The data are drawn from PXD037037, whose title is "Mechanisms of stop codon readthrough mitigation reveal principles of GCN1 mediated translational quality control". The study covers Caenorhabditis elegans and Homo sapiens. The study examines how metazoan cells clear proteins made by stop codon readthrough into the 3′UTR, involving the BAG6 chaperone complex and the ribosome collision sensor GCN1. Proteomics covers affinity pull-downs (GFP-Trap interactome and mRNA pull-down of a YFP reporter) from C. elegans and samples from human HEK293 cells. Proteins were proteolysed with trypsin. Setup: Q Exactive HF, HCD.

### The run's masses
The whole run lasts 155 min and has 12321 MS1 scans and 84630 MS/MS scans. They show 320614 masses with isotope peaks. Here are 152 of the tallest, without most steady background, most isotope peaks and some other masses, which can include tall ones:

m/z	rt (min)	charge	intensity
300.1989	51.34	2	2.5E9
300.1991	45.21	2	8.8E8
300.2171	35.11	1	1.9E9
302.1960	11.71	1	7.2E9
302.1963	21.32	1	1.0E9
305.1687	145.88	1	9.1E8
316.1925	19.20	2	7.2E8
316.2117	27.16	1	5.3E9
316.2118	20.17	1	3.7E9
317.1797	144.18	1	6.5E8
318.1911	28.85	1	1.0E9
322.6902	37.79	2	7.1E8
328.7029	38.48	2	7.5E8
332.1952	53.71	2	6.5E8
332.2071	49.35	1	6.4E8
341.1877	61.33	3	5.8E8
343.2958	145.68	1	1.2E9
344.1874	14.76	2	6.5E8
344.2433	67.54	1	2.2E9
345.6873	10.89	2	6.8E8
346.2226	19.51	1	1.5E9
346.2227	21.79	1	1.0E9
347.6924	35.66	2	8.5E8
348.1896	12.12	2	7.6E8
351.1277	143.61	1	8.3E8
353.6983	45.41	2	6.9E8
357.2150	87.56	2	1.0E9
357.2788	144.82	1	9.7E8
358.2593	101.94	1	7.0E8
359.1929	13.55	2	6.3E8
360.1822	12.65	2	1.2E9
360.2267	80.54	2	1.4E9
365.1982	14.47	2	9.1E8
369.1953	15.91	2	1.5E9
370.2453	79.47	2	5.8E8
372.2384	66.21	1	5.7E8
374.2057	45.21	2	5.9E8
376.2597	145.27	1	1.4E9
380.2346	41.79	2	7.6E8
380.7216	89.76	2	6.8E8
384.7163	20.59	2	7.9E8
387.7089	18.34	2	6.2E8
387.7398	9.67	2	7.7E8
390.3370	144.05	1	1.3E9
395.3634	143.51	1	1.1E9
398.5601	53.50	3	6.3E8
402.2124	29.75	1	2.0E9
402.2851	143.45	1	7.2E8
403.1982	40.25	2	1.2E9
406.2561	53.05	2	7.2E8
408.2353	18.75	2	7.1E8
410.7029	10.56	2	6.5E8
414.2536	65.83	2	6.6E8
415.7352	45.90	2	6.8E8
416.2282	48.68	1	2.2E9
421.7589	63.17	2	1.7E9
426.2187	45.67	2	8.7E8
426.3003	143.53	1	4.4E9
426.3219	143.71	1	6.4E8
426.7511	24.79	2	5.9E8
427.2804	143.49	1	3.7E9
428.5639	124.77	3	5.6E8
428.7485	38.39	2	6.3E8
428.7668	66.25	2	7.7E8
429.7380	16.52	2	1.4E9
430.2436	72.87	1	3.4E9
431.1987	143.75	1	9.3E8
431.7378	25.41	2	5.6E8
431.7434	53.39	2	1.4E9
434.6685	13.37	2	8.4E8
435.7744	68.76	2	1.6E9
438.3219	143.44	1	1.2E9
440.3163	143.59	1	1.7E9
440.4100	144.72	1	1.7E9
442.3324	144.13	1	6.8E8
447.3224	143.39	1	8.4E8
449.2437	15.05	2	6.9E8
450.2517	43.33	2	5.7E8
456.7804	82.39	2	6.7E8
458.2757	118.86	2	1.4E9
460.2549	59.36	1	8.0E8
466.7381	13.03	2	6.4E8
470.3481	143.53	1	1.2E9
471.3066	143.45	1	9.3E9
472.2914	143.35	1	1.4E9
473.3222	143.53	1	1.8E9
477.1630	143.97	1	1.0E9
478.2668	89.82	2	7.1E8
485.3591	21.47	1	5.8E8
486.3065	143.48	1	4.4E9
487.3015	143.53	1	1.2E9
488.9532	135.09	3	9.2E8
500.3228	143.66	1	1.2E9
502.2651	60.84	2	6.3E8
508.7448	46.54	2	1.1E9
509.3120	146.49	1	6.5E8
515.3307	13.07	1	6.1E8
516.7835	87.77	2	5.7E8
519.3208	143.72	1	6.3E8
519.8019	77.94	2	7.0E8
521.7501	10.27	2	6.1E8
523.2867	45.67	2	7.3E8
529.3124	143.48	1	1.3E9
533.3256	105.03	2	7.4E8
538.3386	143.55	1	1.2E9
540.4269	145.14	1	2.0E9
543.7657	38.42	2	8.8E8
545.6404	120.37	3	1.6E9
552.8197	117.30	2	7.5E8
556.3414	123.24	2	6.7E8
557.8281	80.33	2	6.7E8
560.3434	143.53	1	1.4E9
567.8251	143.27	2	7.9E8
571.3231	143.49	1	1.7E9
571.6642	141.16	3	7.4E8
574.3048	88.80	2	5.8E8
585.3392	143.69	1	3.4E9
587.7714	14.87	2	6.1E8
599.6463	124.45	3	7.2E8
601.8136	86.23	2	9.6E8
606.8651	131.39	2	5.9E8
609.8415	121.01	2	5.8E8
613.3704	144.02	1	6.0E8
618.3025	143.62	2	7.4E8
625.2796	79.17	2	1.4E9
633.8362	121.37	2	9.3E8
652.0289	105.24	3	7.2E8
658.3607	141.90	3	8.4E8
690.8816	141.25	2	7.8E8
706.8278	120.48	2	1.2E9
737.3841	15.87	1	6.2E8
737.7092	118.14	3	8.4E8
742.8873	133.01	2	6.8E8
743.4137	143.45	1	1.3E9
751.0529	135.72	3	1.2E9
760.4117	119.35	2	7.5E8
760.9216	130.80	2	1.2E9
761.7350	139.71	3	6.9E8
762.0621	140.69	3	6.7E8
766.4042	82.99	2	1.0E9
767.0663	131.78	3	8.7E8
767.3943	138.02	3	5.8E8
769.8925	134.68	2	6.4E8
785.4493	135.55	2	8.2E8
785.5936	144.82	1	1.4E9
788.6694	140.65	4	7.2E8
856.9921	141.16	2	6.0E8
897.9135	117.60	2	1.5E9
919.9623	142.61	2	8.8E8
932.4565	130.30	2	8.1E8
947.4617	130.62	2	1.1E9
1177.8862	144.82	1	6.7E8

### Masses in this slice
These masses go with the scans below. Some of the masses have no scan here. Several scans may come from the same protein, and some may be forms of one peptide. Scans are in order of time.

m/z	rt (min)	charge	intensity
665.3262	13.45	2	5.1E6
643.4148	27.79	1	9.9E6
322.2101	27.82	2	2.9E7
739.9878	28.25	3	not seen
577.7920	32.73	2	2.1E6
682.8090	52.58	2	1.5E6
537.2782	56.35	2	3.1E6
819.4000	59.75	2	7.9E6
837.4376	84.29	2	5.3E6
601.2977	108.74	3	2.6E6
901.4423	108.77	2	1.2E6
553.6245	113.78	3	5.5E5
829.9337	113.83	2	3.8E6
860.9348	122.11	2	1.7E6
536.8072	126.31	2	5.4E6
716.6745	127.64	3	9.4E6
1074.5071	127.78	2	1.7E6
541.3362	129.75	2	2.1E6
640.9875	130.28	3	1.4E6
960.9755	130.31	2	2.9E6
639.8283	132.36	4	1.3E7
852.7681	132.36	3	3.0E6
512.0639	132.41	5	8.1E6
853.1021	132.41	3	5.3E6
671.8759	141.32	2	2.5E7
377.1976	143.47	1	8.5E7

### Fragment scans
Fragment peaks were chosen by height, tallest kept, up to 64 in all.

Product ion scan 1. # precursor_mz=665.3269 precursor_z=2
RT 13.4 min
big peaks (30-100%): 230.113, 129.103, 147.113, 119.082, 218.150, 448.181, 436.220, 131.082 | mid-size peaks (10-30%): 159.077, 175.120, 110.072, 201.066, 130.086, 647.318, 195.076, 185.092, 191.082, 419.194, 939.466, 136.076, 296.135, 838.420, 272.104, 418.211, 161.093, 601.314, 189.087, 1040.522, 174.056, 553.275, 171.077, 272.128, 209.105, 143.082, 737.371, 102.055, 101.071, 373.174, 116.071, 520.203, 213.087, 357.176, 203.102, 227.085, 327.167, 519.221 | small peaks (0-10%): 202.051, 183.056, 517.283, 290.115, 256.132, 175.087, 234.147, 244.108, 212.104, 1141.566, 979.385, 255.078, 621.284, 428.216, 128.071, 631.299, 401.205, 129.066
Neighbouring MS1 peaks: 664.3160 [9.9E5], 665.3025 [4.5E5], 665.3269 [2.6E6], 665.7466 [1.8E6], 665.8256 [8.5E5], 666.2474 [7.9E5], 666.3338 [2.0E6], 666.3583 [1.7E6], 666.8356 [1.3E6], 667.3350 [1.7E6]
Candidate: STTTTTTTTEASK (99%)
Assigned peaks:
147.11  y1+
234.15  y2+
737.37  y7+
838.42  y8+
939.47  y9+
1040.52  y10+
1141.57  y11+
189.09  b2+
129.10  y1-H2O+
130.09  y1-NH3+
171.08  b2-H2O+
272.13  b3-H2O+
373.17  b4-H2O+
161.09  a2+
102.06  imm. E

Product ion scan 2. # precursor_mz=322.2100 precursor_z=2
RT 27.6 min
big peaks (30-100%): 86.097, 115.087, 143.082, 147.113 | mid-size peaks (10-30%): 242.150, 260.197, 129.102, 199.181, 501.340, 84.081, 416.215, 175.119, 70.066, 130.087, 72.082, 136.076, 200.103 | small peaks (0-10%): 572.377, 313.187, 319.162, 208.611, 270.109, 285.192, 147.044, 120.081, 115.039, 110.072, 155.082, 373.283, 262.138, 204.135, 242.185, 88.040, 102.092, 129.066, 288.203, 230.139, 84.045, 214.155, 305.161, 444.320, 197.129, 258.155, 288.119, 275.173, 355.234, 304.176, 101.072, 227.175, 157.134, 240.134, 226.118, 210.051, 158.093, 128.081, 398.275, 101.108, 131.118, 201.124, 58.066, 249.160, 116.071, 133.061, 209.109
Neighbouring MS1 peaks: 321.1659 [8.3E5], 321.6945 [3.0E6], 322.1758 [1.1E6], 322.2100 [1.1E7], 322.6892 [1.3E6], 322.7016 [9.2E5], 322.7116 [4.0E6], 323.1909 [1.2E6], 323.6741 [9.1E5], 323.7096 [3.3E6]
Candidate: AAGAILK (90%)
Assigned peaks:
147.11  y1+
260.20  y2+
373.28  y3+
444.32  y4+
501.34  y5+
572.38  y6+
143.08  b2+
200.10  b3+
129.10  y1-H2O+
130.09  y1-NH3+
242.19  y2-H2O+
115.09  a2+
101.07  int(AG-CO)
129.07  int(AG)
199.18  int(IL-CO)
227.18  int(IL)
242.15  int(GAI)
313.19  int(AGAI)
355.23  int(GAIL)
84.08  imm. K-NH3
86.10  imm. L/I
101.11  imm. K

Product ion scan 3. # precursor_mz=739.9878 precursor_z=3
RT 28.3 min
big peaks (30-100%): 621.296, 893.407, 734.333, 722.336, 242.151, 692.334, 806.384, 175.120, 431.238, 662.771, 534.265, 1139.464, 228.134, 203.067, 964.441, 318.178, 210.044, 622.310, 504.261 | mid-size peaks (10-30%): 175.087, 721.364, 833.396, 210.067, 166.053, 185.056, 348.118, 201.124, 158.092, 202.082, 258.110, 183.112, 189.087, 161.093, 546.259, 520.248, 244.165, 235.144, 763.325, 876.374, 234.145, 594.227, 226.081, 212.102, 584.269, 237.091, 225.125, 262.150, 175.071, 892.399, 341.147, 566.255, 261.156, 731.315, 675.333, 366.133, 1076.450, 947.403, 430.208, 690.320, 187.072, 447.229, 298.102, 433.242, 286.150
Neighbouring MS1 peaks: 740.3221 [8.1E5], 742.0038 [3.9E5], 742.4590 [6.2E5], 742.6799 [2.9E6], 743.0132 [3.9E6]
Candidate: STTDRSDFNDNASNASSNASR as its M+1 isotope (99%)
Assigned peaks:
175.12  y1+
262.15  y2+
447.23  y4+
534.27  y5+
621.30  y6+
692.33  y7+
806.38  y8+
893.41  y9+
964.44  y10+
189.09  b2+
763.33  b7+
1139.46  b10+
662.77  b12++
158.09  y1-NH3+
430.21  y4-NH3+
876.37  y9-NH3+
947.40  y10-NH3+
161.09  a2+

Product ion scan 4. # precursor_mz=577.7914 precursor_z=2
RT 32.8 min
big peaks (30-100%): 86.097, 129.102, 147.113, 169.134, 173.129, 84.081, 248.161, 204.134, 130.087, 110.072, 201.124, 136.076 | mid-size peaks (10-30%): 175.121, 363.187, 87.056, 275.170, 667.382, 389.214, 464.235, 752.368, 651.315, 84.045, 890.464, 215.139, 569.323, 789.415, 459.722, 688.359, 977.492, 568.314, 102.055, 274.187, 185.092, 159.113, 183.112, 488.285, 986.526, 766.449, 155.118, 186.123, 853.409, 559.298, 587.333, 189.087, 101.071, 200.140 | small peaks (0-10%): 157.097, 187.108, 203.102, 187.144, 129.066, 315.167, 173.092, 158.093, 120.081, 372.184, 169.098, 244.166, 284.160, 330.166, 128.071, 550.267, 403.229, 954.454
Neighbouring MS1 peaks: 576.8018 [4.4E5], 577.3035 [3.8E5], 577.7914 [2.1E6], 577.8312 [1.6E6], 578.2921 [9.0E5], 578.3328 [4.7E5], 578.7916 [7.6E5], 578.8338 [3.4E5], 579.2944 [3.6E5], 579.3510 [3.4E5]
Candidate: LSTTTTM(+15.99)EVR (99%)
Assigned peaks:
175.12  y1+
274.19  y2+
403.23  y3+
550.27  y4+
651.32  y5+
752.37  y6+
853.41  y7+
954.45  y8+
201.12  b2+
158.09  y1-NH3+
688.36  y6-CH4SO+
789.42  y7-CH4SO+
890.46  y8-CH4SO+
977.49  y9-CH4SO+
183.11  b2-H2O+
284.16  b3-H2O+
173.13  a2+
84.05  imm. E-H2O
86.10  imm. L/I
102.06  imm. E

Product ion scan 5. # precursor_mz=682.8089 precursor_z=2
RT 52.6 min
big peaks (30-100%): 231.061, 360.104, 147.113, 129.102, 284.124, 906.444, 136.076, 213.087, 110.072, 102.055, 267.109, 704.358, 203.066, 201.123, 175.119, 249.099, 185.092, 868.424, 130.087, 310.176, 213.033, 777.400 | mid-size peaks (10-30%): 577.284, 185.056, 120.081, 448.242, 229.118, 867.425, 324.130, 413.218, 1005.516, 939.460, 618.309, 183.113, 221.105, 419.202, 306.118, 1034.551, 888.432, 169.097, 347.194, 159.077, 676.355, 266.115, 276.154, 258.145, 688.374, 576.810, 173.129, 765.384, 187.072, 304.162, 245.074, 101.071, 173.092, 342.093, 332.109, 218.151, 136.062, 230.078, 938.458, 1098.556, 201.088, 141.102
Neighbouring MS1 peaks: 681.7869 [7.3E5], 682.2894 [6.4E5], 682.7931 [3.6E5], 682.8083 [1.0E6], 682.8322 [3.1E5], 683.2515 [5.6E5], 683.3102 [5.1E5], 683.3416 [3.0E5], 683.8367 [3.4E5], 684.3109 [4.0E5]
Candidate: DDEVETVETAEK (99%)
Assigned peaks:
147.11  y1+
276.15  y2+
347.19  y3+
448.24  y4+
577.28  y5+
676.36  y6+
777.40  y7+
906.44  y8+
1005.52  y9+
231.06  b2+
360.10  b3+
129.10  y1-H2O+
130.09  y1-NH3+
258.15  y2-H2O+
888.43  y8-H2O+
342.09  b3-H2O+
203.07  a2+
332.11  a3+
102.06  imm. E

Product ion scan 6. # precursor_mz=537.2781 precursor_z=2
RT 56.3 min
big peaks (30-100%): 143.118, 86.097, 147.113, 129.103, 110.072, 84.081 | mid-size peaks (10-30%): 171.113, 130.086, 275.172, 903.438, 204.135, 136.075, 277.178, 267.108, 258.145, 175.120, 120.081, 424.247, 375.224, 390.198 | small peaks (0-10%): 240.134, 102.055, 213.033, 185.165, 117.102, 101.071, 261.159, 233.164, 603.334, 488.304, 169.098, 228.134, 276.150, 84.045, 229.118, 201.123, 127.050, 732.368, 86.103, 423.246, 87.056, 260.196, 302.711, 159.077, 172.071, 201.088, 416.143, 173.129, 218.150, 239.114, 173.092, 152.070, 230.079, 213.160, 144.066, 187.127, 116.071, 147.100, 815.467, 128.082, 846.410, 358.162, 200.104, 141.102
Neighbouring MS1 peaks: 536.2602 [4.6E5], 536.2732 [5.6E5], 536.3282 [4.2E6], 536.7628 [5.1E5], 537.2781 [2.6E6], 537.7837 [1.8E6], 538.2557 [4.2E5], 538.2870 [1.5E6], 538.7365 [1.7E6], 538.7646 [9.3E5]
Candidate: GLGNEDLVEK (99%)
Assigned peaks:
147.11  y1+
276.15  y2+
375.22  y3+
488.30  y4+
603.33  y5+
732.37  y6+
846.41  y7+
903.44  y8+
171.11  b2+
228.13  b3+
129.10  y1-H2O+
130.09  y1-NH3+
258.15  y2-H2O+
143.12  a2+
172.07  int(GN)
185.17  int(LV-CO)
201.12  int(DL-CO)
213.16  int(LV)
229.12  int(DL)
358.16  int(EDL)
416.14  int(GNED)
84.05  imm. E-H2O
84.08  imm. K-NH3
86.10  imm. L/I
87.06  imm. N
102.06  imm. E

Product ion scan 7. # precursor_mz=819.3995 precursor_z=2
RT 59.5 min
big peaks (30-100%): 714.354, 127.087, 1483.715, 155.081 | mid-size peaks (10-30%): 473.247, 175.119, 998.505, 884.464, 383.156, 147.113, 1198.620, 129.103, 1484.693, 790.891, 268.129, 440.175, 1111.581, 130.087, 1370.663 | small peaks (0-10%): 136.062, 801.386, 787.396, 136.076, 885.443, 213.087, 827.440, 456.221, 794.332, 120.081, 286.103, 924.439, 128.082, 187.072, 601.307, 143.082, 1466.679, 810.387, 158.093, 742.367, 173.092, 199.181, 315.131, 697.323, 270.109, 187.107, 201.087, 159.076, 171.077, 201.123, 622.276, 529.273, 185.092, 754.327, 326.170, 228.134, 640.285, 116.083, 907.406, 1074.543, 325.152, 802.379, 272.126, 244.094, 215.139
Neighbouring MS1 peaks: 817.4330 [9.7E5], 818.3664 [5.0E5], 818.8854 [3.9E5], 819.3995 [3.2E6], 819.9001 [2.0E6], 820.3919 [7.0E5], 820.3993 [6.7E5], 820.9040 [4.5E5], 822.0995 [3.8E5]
Candidate: unidentified

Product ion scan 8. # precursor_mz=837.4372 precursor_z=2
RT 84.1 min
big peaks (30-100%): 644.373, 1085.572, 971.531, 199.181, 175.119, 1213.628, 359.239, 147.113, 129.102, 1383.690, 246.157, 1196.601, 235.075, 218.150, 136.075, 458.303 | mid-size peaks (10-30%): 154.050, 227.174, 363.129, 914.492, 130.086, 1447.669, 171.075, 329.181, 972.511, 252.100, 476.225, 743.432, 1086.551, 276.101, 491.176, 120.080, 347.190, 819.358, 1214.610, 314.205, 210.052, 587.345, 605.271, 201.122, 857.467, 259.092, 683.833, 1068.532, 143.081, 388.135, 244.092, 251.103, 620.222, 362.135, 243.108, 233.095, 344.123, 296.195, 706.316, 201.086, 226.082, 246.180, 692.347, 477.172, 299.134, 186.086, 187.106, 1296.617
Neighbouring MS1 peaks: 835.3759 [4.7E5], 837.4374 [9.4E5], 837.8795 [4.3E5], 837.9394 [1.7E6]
Candidate: IISM(+15.99)QNGGNVGEVLAR (99%)
Assigned peaks:
175.12  y1+
246.16  y2+
359.24  y3+
458.30  y4+
587.35  y5+
644.37  y6+
743.43  y7+
857.47  y8+
914.49  y9+
971.53  y10+
1085.57  y11+
1213.63  y12+
1447.67  y14+
227.17  b2+
314.21  b3+
1068.53  y11-NH3+
1196.60  y12-NH3+
1383.69  y14-CH4SO+
296.20  b3-H2O+
199.18  a2+
201.12  int(IS)
235.08  int(SM(+15.99))
243.11  int(QN)
276.10  int(M(+15.99)Q)
363.13  int(SM(+15.99)Q)
477.17  int(SM(+15.99)QN)

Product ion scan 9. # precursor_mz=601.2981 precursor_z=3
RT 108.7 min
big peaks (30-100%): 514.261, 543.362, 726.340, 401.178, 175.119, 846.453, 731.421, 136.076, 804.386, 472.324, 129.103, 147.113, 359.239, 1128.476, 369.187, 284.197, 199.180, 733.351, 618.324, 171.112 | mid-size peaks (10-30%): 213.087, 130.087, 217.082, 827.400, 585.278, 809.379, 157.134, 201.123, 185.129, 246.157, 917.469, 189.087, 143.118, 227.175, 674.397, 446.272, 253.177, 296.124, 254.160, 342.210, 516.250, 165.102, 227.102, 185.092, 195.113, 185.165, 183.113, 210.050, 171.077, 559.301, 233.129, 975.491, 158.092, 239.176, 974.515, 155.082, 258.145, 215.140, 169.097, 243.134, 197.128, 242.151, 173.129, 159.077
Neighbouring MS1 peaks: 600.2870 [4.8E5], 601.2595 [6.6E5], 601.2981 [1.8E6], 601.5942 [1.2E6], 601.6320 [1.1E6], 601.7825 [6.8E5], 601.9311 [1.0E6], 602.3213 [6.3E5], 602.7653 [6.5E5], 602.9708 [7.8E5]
Candidate: REDLPDTEDGMAILAR (99%)
Assigned peaks:
175.12  y1+
246.16  y2+
359.24  y3+
472.32  y4+
543.36  y5+
674.40  y6+
731.42  y7+
846.45  y8+
975.49  y9+
401.18  b3+
514.26  b4+
726.34  b6+
1128.48  b10+
158.09  y1-NH3+
342.21  y3-NH3+
809.38  b7-H2O+
157.13  int(AI-CO)
185.09  int(PD-CO)
185.13  int(AI)
189.09  int(DT-CO)
199.18  int(IL-CO)
213.09  int(PD)
217.08  int(DT)
227.18  int(IL)

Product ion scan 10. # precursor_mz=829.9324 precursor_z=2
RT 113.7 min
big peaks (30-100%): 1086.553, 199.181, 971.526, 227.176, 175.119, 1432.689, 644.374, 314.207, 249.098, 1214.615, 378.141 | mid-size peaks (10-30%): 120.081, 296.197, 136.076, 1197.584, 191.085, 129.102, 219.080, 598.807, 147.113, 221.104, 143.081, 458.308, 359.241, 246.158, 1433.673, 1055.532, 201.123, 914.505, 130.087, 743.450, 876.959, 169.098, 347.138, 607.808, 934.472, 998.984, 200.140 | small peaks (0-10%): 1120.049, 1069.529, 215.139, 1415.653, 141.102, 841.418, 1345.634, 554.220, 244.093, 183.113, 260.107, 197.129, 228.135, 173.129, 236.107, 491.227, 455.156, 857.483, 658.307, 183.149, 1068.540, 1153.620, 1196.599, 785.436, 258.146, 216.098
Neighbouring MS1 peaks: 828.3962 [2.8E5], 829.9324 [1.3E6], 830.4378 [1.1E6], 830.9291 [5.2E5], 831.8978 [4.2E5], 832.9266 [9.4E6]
Relative to scan 8, this peptide measures about 15.01 Da lighter. The peaks in common include that scan's y2+, y3+, y4+, y6+, y7+, y8+, y9+ and y10+. Moved by the same mass: scan 8's y14+ to 1432.69.
Candidate: IISMQN(+0.98)GGNVGEVLAR (99%)
Assigned peaks:
175.12  y1+
246.16  y2+
359.24  y3+
458.31  y4+
644.37  y6+
743.45  y7+
857.48  y8+
914.51  y9+
971.53  y10+
1086.55  y11+
1214.62  y12+
607.81  y12++
1432.69  y14+
227.18  b2+
314.21  b3+
1068.54  y11-H2O+
1069.53  y11-NH3+
1196.60  y12-H2O+
1197.58  y12-NH3+
598.81  y12-H2O++
1415.65  y14-NH3+
296.20  b3-H2O+
199.18  a2+
173.13  int(IS-CO)
183.11  int(IS-H2O)
191.09  int(SM-CO)
201.12  int(IS)
216.10  int(QN(+0.98)-CO)
219.08  int(SM)
244.09  int(QN(+0.98))
260.11  int(MQ)
347.14  int(SMQ)

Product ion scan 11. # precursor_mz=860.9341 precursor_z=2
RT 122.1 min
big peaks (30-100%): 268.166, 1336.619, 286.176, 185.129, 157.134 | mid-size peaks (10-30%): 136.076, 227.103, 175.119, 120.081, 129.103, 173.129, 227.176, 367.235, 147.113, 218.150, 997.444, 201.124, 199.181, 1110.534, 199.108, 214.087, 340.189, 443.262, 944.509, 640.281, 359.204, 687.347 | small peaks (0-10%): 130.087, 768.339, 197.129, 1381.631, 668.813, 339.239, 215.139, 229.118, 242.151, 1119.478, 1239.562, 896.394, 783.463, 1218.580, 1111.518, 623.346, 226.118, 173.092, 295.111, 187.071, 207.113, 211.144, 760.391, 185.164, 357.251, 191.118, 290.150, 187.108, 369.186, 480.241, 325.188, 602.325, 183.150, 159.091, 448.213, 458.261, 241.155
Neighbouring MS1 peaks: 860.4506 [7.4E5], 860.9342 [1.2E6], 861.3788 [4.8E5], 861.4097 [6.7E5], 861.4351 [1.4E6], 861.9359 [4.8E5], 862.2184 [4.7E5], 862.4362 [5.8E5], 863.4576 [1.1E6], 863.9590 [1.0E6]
Candidate: AITVPELTQQC(+57.02)FDAK (99%)
Assigned peaks:
147.11  y1+
218.15  y2+
480.24  y4+
640.28  y5+
768.34  y6+
896.39  y7+
997.44  y8+
1110.53  y9+
1239.56  y10+
1336.62  y11+
668.81  y11++
185.13  b2+
286.18  b3+
129.10  y1-H2O+
130.09  y1-NH3+
201.12  y2-NH3+
268.17  b3-H2O+
367.24  b4-H2O+
157.13  a2+
187.07  int(DA)
197.13  int(VP)
199.11  int(PE-CO)
215.14  int(IT)
227.10  int(PE)
340.19  int(PEL)
120.08  imm. F

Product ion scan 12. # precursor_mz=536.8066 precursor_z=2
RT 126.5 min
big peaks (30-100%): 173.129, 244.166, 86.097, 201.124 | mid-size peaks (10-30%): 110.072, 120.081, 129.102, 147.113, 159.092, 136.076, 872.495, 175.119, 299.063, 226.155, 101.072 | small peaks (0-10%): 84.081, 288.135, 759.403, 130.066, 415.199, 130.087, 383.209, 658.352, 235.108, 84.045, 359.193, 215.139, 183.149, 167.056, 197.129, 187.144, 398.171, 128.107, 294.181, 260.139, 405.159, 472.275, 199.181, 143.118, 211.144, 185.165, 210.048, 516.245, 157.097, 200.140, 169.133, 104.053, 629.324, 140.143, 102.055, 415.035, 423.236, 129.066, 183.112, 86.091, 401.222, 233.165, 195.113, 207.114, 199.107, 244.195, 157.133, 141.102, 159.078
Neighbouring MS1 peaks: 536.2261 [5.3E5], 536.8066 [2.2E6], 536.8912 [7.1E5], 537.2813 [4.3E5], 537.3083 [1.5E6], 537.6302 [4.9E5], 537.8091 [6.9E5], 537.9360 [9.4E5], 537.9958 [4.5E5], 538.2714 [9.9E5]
Candidate: TVLTWLDPK (99%)
Assigned peaks:
147.11  y1+
244.17  y2+
359.19  y3+
472.28  y4+
658.35  y5+
759.40  y6+
872.50  y7+
201.12  b2+
129.10  y1-H2O+
130.09  y1-NH3+
226.16  y2-H2O+
183.11  b2-H2O+
173.13  a2+
187.14  int(LT-CO)
197.13  int(LT-H2O)
215.14  int(LT)
260.14  int(TW-CO)
288.14  int(TW)
415.20  int(WLD)
516.25  int(TWLD)
84.08  imm. K-NH3
86.10  imm. L/I
159.09  imm. W

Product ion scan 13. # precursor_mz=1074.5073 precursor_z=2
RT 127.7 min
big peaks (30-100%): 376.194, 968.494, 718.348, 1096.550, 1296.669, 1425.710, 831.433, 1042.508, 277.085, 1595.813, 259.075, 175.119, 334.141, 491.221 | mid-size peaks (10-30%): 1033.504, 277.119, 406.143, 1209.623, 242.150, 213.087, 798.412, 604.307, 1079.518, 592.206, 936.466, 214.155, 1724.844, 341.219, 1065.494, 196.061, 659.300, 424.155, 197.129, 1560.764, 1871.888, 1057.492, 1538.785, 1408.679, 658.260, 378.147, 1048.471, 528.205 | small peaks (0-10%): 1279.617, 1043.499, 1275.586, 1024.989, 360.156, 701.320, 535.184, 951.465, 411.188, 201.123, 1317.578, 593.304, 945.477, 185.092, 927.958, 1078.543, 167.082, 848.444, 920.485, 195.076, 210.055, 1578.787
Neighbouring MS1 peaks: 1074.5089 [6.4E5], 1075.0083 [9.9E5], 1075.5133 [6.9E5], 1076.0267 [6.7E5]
Candidate: EM(+15.99)FEGLESIQHLNLDSNR (99%)
Assigned peaks:
175.12  y1+
376.19  y3+
491.22  y4+
604.31  y5+
718.35  y6+
831.43  y7+
968.49  y8+
1096.55  y9+
1209.62  y10+
1296.67  y11+
1425.71  y12+
1538.79  y13+
1595.81  y14+
798.41  y14++
1724.84  y15+
936.47  y16++
277.09  b2+
424.16  b3+
1317.58  b11+
659.30  b11++
701.32  y6-NH3+
951.47  y8-NH3+
1078.54  y9-H2O+
1079.52  y9-NH3+
1408.68  y12-NH3+
1578.79  y14-NH3+
927.96  y16-NH3++
213.09  b2-CH4SO+
259.08  b2-H2O+
360.16  b3-CH4SO+
406.14  b3-H2O+
535.18  b4-H2O+
592.21  b5-H2O+
1042.51  prec-CH4SO++
1065.49  prec-H2O++
201.12  int(SI)
214.16  int(IQ-CO)
242.15  int(IQ)
277.12  int(FE)
334.14  int(FEG)
341.22  int(LNL)

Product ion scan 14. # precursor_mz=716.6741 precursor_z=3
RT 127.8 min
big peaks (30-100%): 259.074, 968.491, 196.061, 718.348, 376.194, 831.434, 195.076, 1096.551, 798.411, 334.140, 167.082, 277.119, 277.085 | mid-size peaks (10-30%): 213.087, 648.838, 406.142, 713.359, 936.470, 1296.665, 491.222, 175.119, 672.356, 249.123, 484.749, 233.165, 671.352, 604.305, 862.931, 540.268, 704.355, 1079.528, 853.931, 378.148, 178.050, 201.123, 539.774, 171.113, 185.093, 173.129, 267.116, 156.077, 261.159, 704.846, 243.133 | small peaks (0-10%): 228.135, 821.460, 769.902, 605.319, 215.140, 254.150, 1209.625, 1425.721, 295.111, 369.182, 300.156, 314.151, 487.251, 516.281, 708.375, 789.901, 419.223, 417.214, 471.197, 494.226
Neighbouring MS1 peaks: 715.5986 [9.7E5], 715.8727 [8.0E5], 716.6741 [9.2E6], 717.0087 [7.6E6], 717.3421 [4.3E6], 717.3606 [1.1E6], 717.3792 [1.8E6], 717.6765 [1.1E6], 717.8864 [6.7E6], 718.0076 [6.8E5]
The same neutral mass as scan 13, in a different charge state and at about the same time. Recurring here: that scan's y7+, y8+, y9+, y10+, y11+, y12+, y14++ and y16++.
Candidate: EM(+15.99)FEGLESIQHLNLDSNR (99%)
Assigned peaks:
175.12  y1+
376.19  y3+
491.22  y4+
604.31  y5+
718.35  y6+
831.43  y7+
968.49  y8+
484.75  y8++
1096.55  y9+
1209.63  y10+
605.32  y10++
1296.67  y11+
648.84  y11++
1425.72  y12+
713.36  y12++
769.90  y13++
798.41  y14++
862.93  y15++
936.47  y16++
277.09  b2+
1079.53  y9-NH3+
539.77  y9-H2O++
540.27  y9-NH3++
704.36  y12-H2O++
704.85  y12-NH3++
789.90  y14-NH3++
853.93  y15-H2O++
213.09  b2-CH4SO+
259.07  b2-H2O+
406.14  b3-H2O+
171.11  int(GL)
173.13  int(SI-CO)
201.12  int(SI)
215.14  int(LE-CO)
228.14  int(LN)
243.13  int(LE)
249.12  int(FE-CO)
267.12  int(M(+15.99)F-CO)
277.12  int(FE)
295.11  int(M(+15.99)F)
300.16  int(EGL)
334.14  int(FEG)

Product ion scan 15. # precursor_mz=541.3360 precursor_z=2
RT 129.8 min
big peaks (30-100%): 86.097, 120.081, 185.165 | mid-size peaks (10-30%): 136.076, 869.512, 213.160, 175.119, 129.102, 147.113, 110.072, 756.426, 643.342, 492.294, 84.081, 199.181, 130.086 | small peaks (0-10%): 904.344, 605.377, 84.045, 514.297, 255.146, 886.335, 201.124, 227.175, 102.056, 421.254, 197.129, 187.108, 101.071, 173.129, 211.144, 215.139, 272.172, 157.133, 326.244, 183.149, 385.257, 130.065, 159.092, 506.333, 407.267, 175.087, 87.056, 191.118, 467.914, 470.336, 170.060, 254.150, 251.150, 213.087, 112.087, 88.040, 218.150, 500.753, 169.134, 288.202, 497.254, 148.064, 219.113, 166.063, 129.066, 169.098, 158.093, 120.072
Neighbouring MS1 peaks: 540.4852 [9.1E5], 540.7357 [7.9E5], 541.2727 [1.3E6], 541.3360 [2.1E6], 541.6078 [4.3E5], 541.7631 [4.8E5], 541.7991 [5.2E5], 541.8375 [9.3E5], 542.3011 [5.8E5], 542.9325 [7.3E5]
Candidate: VILLEELPR (99%)
Assigned peaks:
175.12  y1+
272.17  y2+
385.26  y3+
514.30  y4+
643.34  y5+
756.43  y6+
869.51  y7+
213.16  b2+
326.24  b3+
158.09  y1-NH3+
255.15  y2-NH3+
185.17  a2+
183.15  int(LP-CO)
199.18  int(IL-CO)
211.14  int(LP)
227.18  int(IL)
84.05  imm. E-H2O
86.10  imm. L/I
102.06  imm. E
112.09  imm. R-NH3

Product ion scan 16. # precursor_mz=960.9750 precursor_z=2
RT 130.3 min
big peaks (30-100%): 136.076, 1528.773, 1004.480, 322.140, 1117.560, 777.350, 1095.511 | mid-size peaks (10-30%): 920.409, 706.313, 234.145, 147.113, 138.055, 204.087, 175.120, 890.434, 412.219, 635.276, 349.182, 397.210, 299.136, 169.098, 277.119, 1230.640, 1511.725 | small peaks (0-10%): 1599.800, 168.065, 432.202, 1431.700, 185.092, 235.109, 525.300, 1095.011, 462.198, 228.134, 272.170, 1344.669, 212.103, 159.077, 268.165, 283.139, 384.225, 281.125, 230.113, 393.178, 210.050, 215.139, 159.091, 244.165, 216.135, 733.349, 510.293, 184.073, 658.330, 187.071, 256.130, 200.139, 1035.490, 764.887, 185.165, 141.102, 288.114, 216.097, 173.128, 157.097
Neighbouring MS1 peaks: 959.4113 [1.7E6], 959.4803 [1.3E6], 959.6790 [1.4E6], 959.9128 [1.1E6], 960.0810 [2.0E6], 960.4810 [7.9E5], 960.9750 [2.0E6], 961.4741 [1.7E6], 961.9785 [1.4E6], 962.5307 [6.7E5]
Candidate: SAYAPSNLLNLAAGNDSSR (99%)
Assigned peaks:
175.12  y1+
349.18  y3+
635.28  y6+
706.31  y7+
777.35  y8+
890.43  y9+
1004.48  y10+
1117.56  y11+
1230.64  y12+
1528.77  y15+
764.89  y15++
1599.80  y16+
159.08  b2+
322.14  b3+
393.18  b4+
141.10  int(AP-CO)
157.10  int(PS-CO)
169.10  int(AP)
185.09  int(PS)
200.14  int(NL-CO)
228.13  int(NL)
235.11  int(AY)
256.13  int(APS)
281.13  int(PSN-H2O)
299.14  int(PSN)
412.22  int(PSNL)
525.30  int(PSNLL)
136.08  imm. Y

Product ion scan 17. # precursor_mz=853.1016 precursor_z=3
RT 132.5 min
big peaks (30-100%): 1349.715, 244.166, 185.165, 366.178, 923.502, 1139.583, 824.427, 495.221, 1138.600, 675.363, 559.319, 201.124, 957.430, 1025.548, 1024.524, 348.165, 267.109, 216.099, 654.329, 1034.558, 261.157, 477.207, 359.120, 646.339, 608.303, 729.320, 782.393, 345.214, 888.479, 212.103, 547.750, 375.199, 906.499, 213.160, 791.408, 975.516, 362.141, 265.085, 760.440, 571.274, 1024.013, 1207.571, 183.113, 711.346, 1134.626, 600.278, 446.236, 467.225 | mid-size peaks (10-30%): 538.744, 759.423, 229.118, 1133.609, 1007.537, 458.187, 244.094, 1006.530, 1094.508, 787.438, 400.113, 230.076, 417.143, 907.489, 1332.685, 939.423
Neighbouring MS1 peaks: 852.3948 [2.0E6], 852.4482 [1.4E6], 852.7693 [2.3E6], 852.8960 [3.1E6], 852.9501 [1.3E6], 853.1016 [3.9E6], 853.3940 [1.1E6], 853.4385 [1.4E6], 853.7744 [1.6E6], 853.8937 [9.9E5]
Candidate: EVHELSFDHLPNLHTLDLANNK as its M+1 isotope (99%)
Assigned peaks:
261.16  y2+
375.20  y3+
446.24  y4+
559.32  y5+
787.44  y7+
888.48  y8+
1025.55  y9+
1349.72  y12+
675.36  y12++
229.12  b2+
366.18  b3+
495.22  b4+
608.30  b5+
957.43  b8+
547.75  b9++
1207.57  b10+
1007.54  y9-H2O+
1332.69  y12-NH3+
477.21  b4-H2O+
939.42  b8-H2O+
538.74  b9-H2O++
201.12  a2+
467.23  a4+
212.10  int(PN)
267.11  int(HE)

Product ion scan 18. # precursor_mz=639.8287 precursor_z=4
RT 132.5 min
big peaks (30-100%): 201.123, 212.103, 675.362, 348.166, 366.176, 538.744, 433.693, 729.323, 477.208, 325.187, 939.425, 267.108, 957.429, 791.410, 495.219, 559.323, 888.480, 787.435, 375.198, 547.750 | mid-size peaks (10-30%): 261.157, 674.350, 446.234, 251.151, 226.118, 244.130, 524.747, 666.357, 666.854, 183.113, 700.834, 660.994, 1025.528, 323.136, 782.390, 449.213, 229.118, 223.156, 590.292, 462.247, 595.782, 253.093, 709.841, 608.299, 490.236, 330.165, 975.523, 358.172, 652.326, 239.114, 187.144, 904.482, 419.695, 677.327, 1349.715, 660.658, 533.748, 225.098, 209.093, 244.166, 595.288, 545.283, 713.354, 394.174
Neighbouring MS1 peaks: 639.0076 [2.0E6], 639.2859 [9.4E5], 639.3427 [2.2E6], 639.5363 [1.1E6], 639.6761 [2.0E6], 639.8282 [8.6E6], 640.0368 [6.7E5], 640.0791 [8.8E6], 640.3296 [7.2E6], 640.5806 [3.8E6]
Candidate: EVHELSFDHLPNLHTLDLANNK (99%)
Assigned peaks:
261.16  y2+
375.20  y3+
446.23  y4+
559.32  y5+
674.35  y6+
787.44  y7+
888.48  y8+
1025.53  y9+
1349.72  y12+
675.36  y12++
229.12  b2+
366.18  b3+
495.22  b4+
608.30  b5+
348.17  b6++
957.43  b8+
547.75  b9++
709.84  b12++
244.13  y2-NH3+
358.17  y3-NH3+
666.36  y12-H2O++
666.85  y12-NH3++
477.21  b4-H2O+
590.29  b5-H2O+
677.33  b6-H2O+
939.43  b8-H2O+
538.74  b9-H2O++
595.29  b10-H2O++
700.83  b12-H2O++
201.12  a2+
212.10  int(PN)
223.16  int(HL-CO)
225.10  int(DH-CO)
239.11  int(HT)
251.15  int(HL)
253.09  int(DH)
267.11  int(HE)
325.19  int(LPN)
330.17  int(ELS)
462.25  int(HLPN)

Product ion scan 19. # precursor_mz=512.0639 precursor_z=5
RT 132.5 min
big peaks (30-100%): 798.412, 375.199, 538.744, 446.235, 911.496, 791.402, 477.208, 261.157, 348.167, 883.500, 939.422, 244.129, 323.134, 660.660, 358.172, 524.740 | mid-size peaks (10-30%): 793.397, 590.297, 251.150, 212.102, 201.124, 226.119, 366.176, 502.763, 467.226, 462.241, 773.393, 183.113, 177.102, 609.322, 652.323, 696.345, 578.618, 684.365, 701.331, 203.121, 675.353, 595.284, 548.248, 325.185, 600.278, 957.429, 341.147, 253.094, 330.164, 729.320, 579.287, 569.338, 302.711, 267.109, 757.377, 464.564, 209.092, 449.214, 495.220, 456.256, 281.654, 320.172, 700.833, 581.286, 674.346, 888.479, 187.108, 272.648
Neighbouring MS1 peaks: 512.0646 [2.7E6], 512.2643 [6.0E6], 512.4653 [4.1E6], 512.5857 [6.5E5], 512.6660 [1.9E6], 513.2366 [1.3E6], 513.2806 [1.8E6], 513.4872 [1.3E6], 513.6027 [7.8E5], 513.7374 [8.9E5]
Same neutral mass as scan 18, at another charge and at about the same time. The peaks in common include that scan's b3+, b4+, b8+, y2+, y3+, y4+, y6+ and y8+.
Candidate: EVHELSFDHLPNLHTLDLANNK (90%)
Assigned peaks:
261.16  y2+
375.20  y3+
446.24  y4+
674.35  y6+
888.48  y8+
366.18  b3+
495.22  b4+
957.43  b8+
244.13  y2-NH3+
358.17  y3-NH3+
477.21  b4-H2O+
590.30  b5-H2O+
939.42  b8-H2O+
538.74  b9-H2O++
595.28  b10-H2O++
700.83  b12-H2O++
701.33  b12-NH3++
757.38  b13-H2O++
201.12  a2+
467.23  a4+
212.10  int(PN)
251.15  int(HL)
253.09  int(DH)
267.11  int(HE)
325.19  int(LPN)
330.16  int(ELS)

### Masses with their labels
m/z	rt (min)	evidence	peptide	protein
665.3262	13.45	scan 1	STTTTTTTTEASK	sym-1
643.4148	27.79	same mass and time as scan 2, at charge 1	AAGAILK	vha-4 (or a close relative)
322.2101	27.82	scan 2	AAGAILK	vha-4 (or a close relative)
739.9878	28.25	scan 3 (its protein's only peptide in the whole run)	STTDRSDFNDNASNASSNASR as its M+1 isotope	cup-5 (rests on one peptide)
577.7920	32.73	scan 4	LSTTTTM(+15.99)EVR	sym-1
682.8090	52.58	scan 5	DDEVETVETAEK	sym-1
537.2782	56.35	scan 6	GLGNEDLVEK	pssy-1
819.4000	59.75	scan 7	not assigned	-
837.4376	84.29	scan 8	IISM(+15.99)QNGGNVGEVLAR	ZC434.8
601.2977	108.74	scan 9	REDLPDTEDGMAILAR	vha-4
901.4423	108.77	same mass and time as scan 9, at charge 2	REDLPDTEDGMAILAR	vha-4
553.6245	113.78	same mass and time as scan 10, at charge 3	IISMQN(+0.98)GGNVGEVLAR	ZC434.8
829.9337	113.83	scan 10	IISMQN(+0.98)GGNVGEVLAR	ZC434.8
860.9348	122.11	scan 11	AITVPELTQQC(+57.02)FDAK	mec-7
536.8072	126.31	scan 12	TVLTWLDPK	pssy-1
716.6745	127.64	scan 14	EM(+15.99)FEGLESIQHLNLDSNR	sym-1
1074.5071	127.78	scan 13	EM(+15.99)FEGLESIQHLNLDSNR	sym-1
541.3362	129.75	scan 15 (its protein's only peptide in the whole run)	VILLEELPR	acs-21 (rests on one peptide)
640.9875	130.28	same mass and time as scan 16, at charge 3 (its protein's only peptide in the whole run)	SAYAPSNLLNLAAGNDSSR	cup-5 (rests on one peptide)
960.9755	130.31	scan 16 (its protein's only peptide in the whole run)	SAYAPSNLLNLAAGNDSSR	cup-5 (rests on one peptide)
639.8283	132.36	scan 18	EVHELSFDHLPNLHTLDLANNK	sym-1
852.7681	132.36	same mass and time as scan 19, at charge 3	EVHELSFDHLPNLHTLDLANNK	sym-1
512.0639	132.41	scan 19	EVHELSFDHLPNLHTLDLANNK	sym-1
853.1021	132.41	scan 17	EVHELSFDHLPNLHTLDLANNK as its M+1 isotope	sym-1
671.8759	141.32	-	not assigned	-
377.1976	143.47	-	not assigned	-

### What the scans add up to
- Scans 1, 4, 5, 13, 14, 17, 18 and 19: 5 peptides of Leucine-rich repeat-containing protein let-4 (sym-1, G5EFP4). These scans cover residues 54-63, 295-312, 362-383, 541-553 and 665-676 of its 680 residues.
- Scans 2 and 9: 2 peptides of V-type proton ATPase 21 kDa proteolipid subunit c'' (vha-4, G5EDB8). These scans cover residues 2-8 and 122-137 of its 214 residues. 1 of the peptides could also come from a close relative.
- Scans 3 and 16: 2 peptides of CUP-5L (cup-5, Q8T666). These scans cover residues 5-25 and 593-611 of its 668 residues.
- Scans 6 and 12: 2 peptides of Phosphatidylserine synthase (pssy-1, Q09643). These scans cover residues 181-199 of its 507 residues.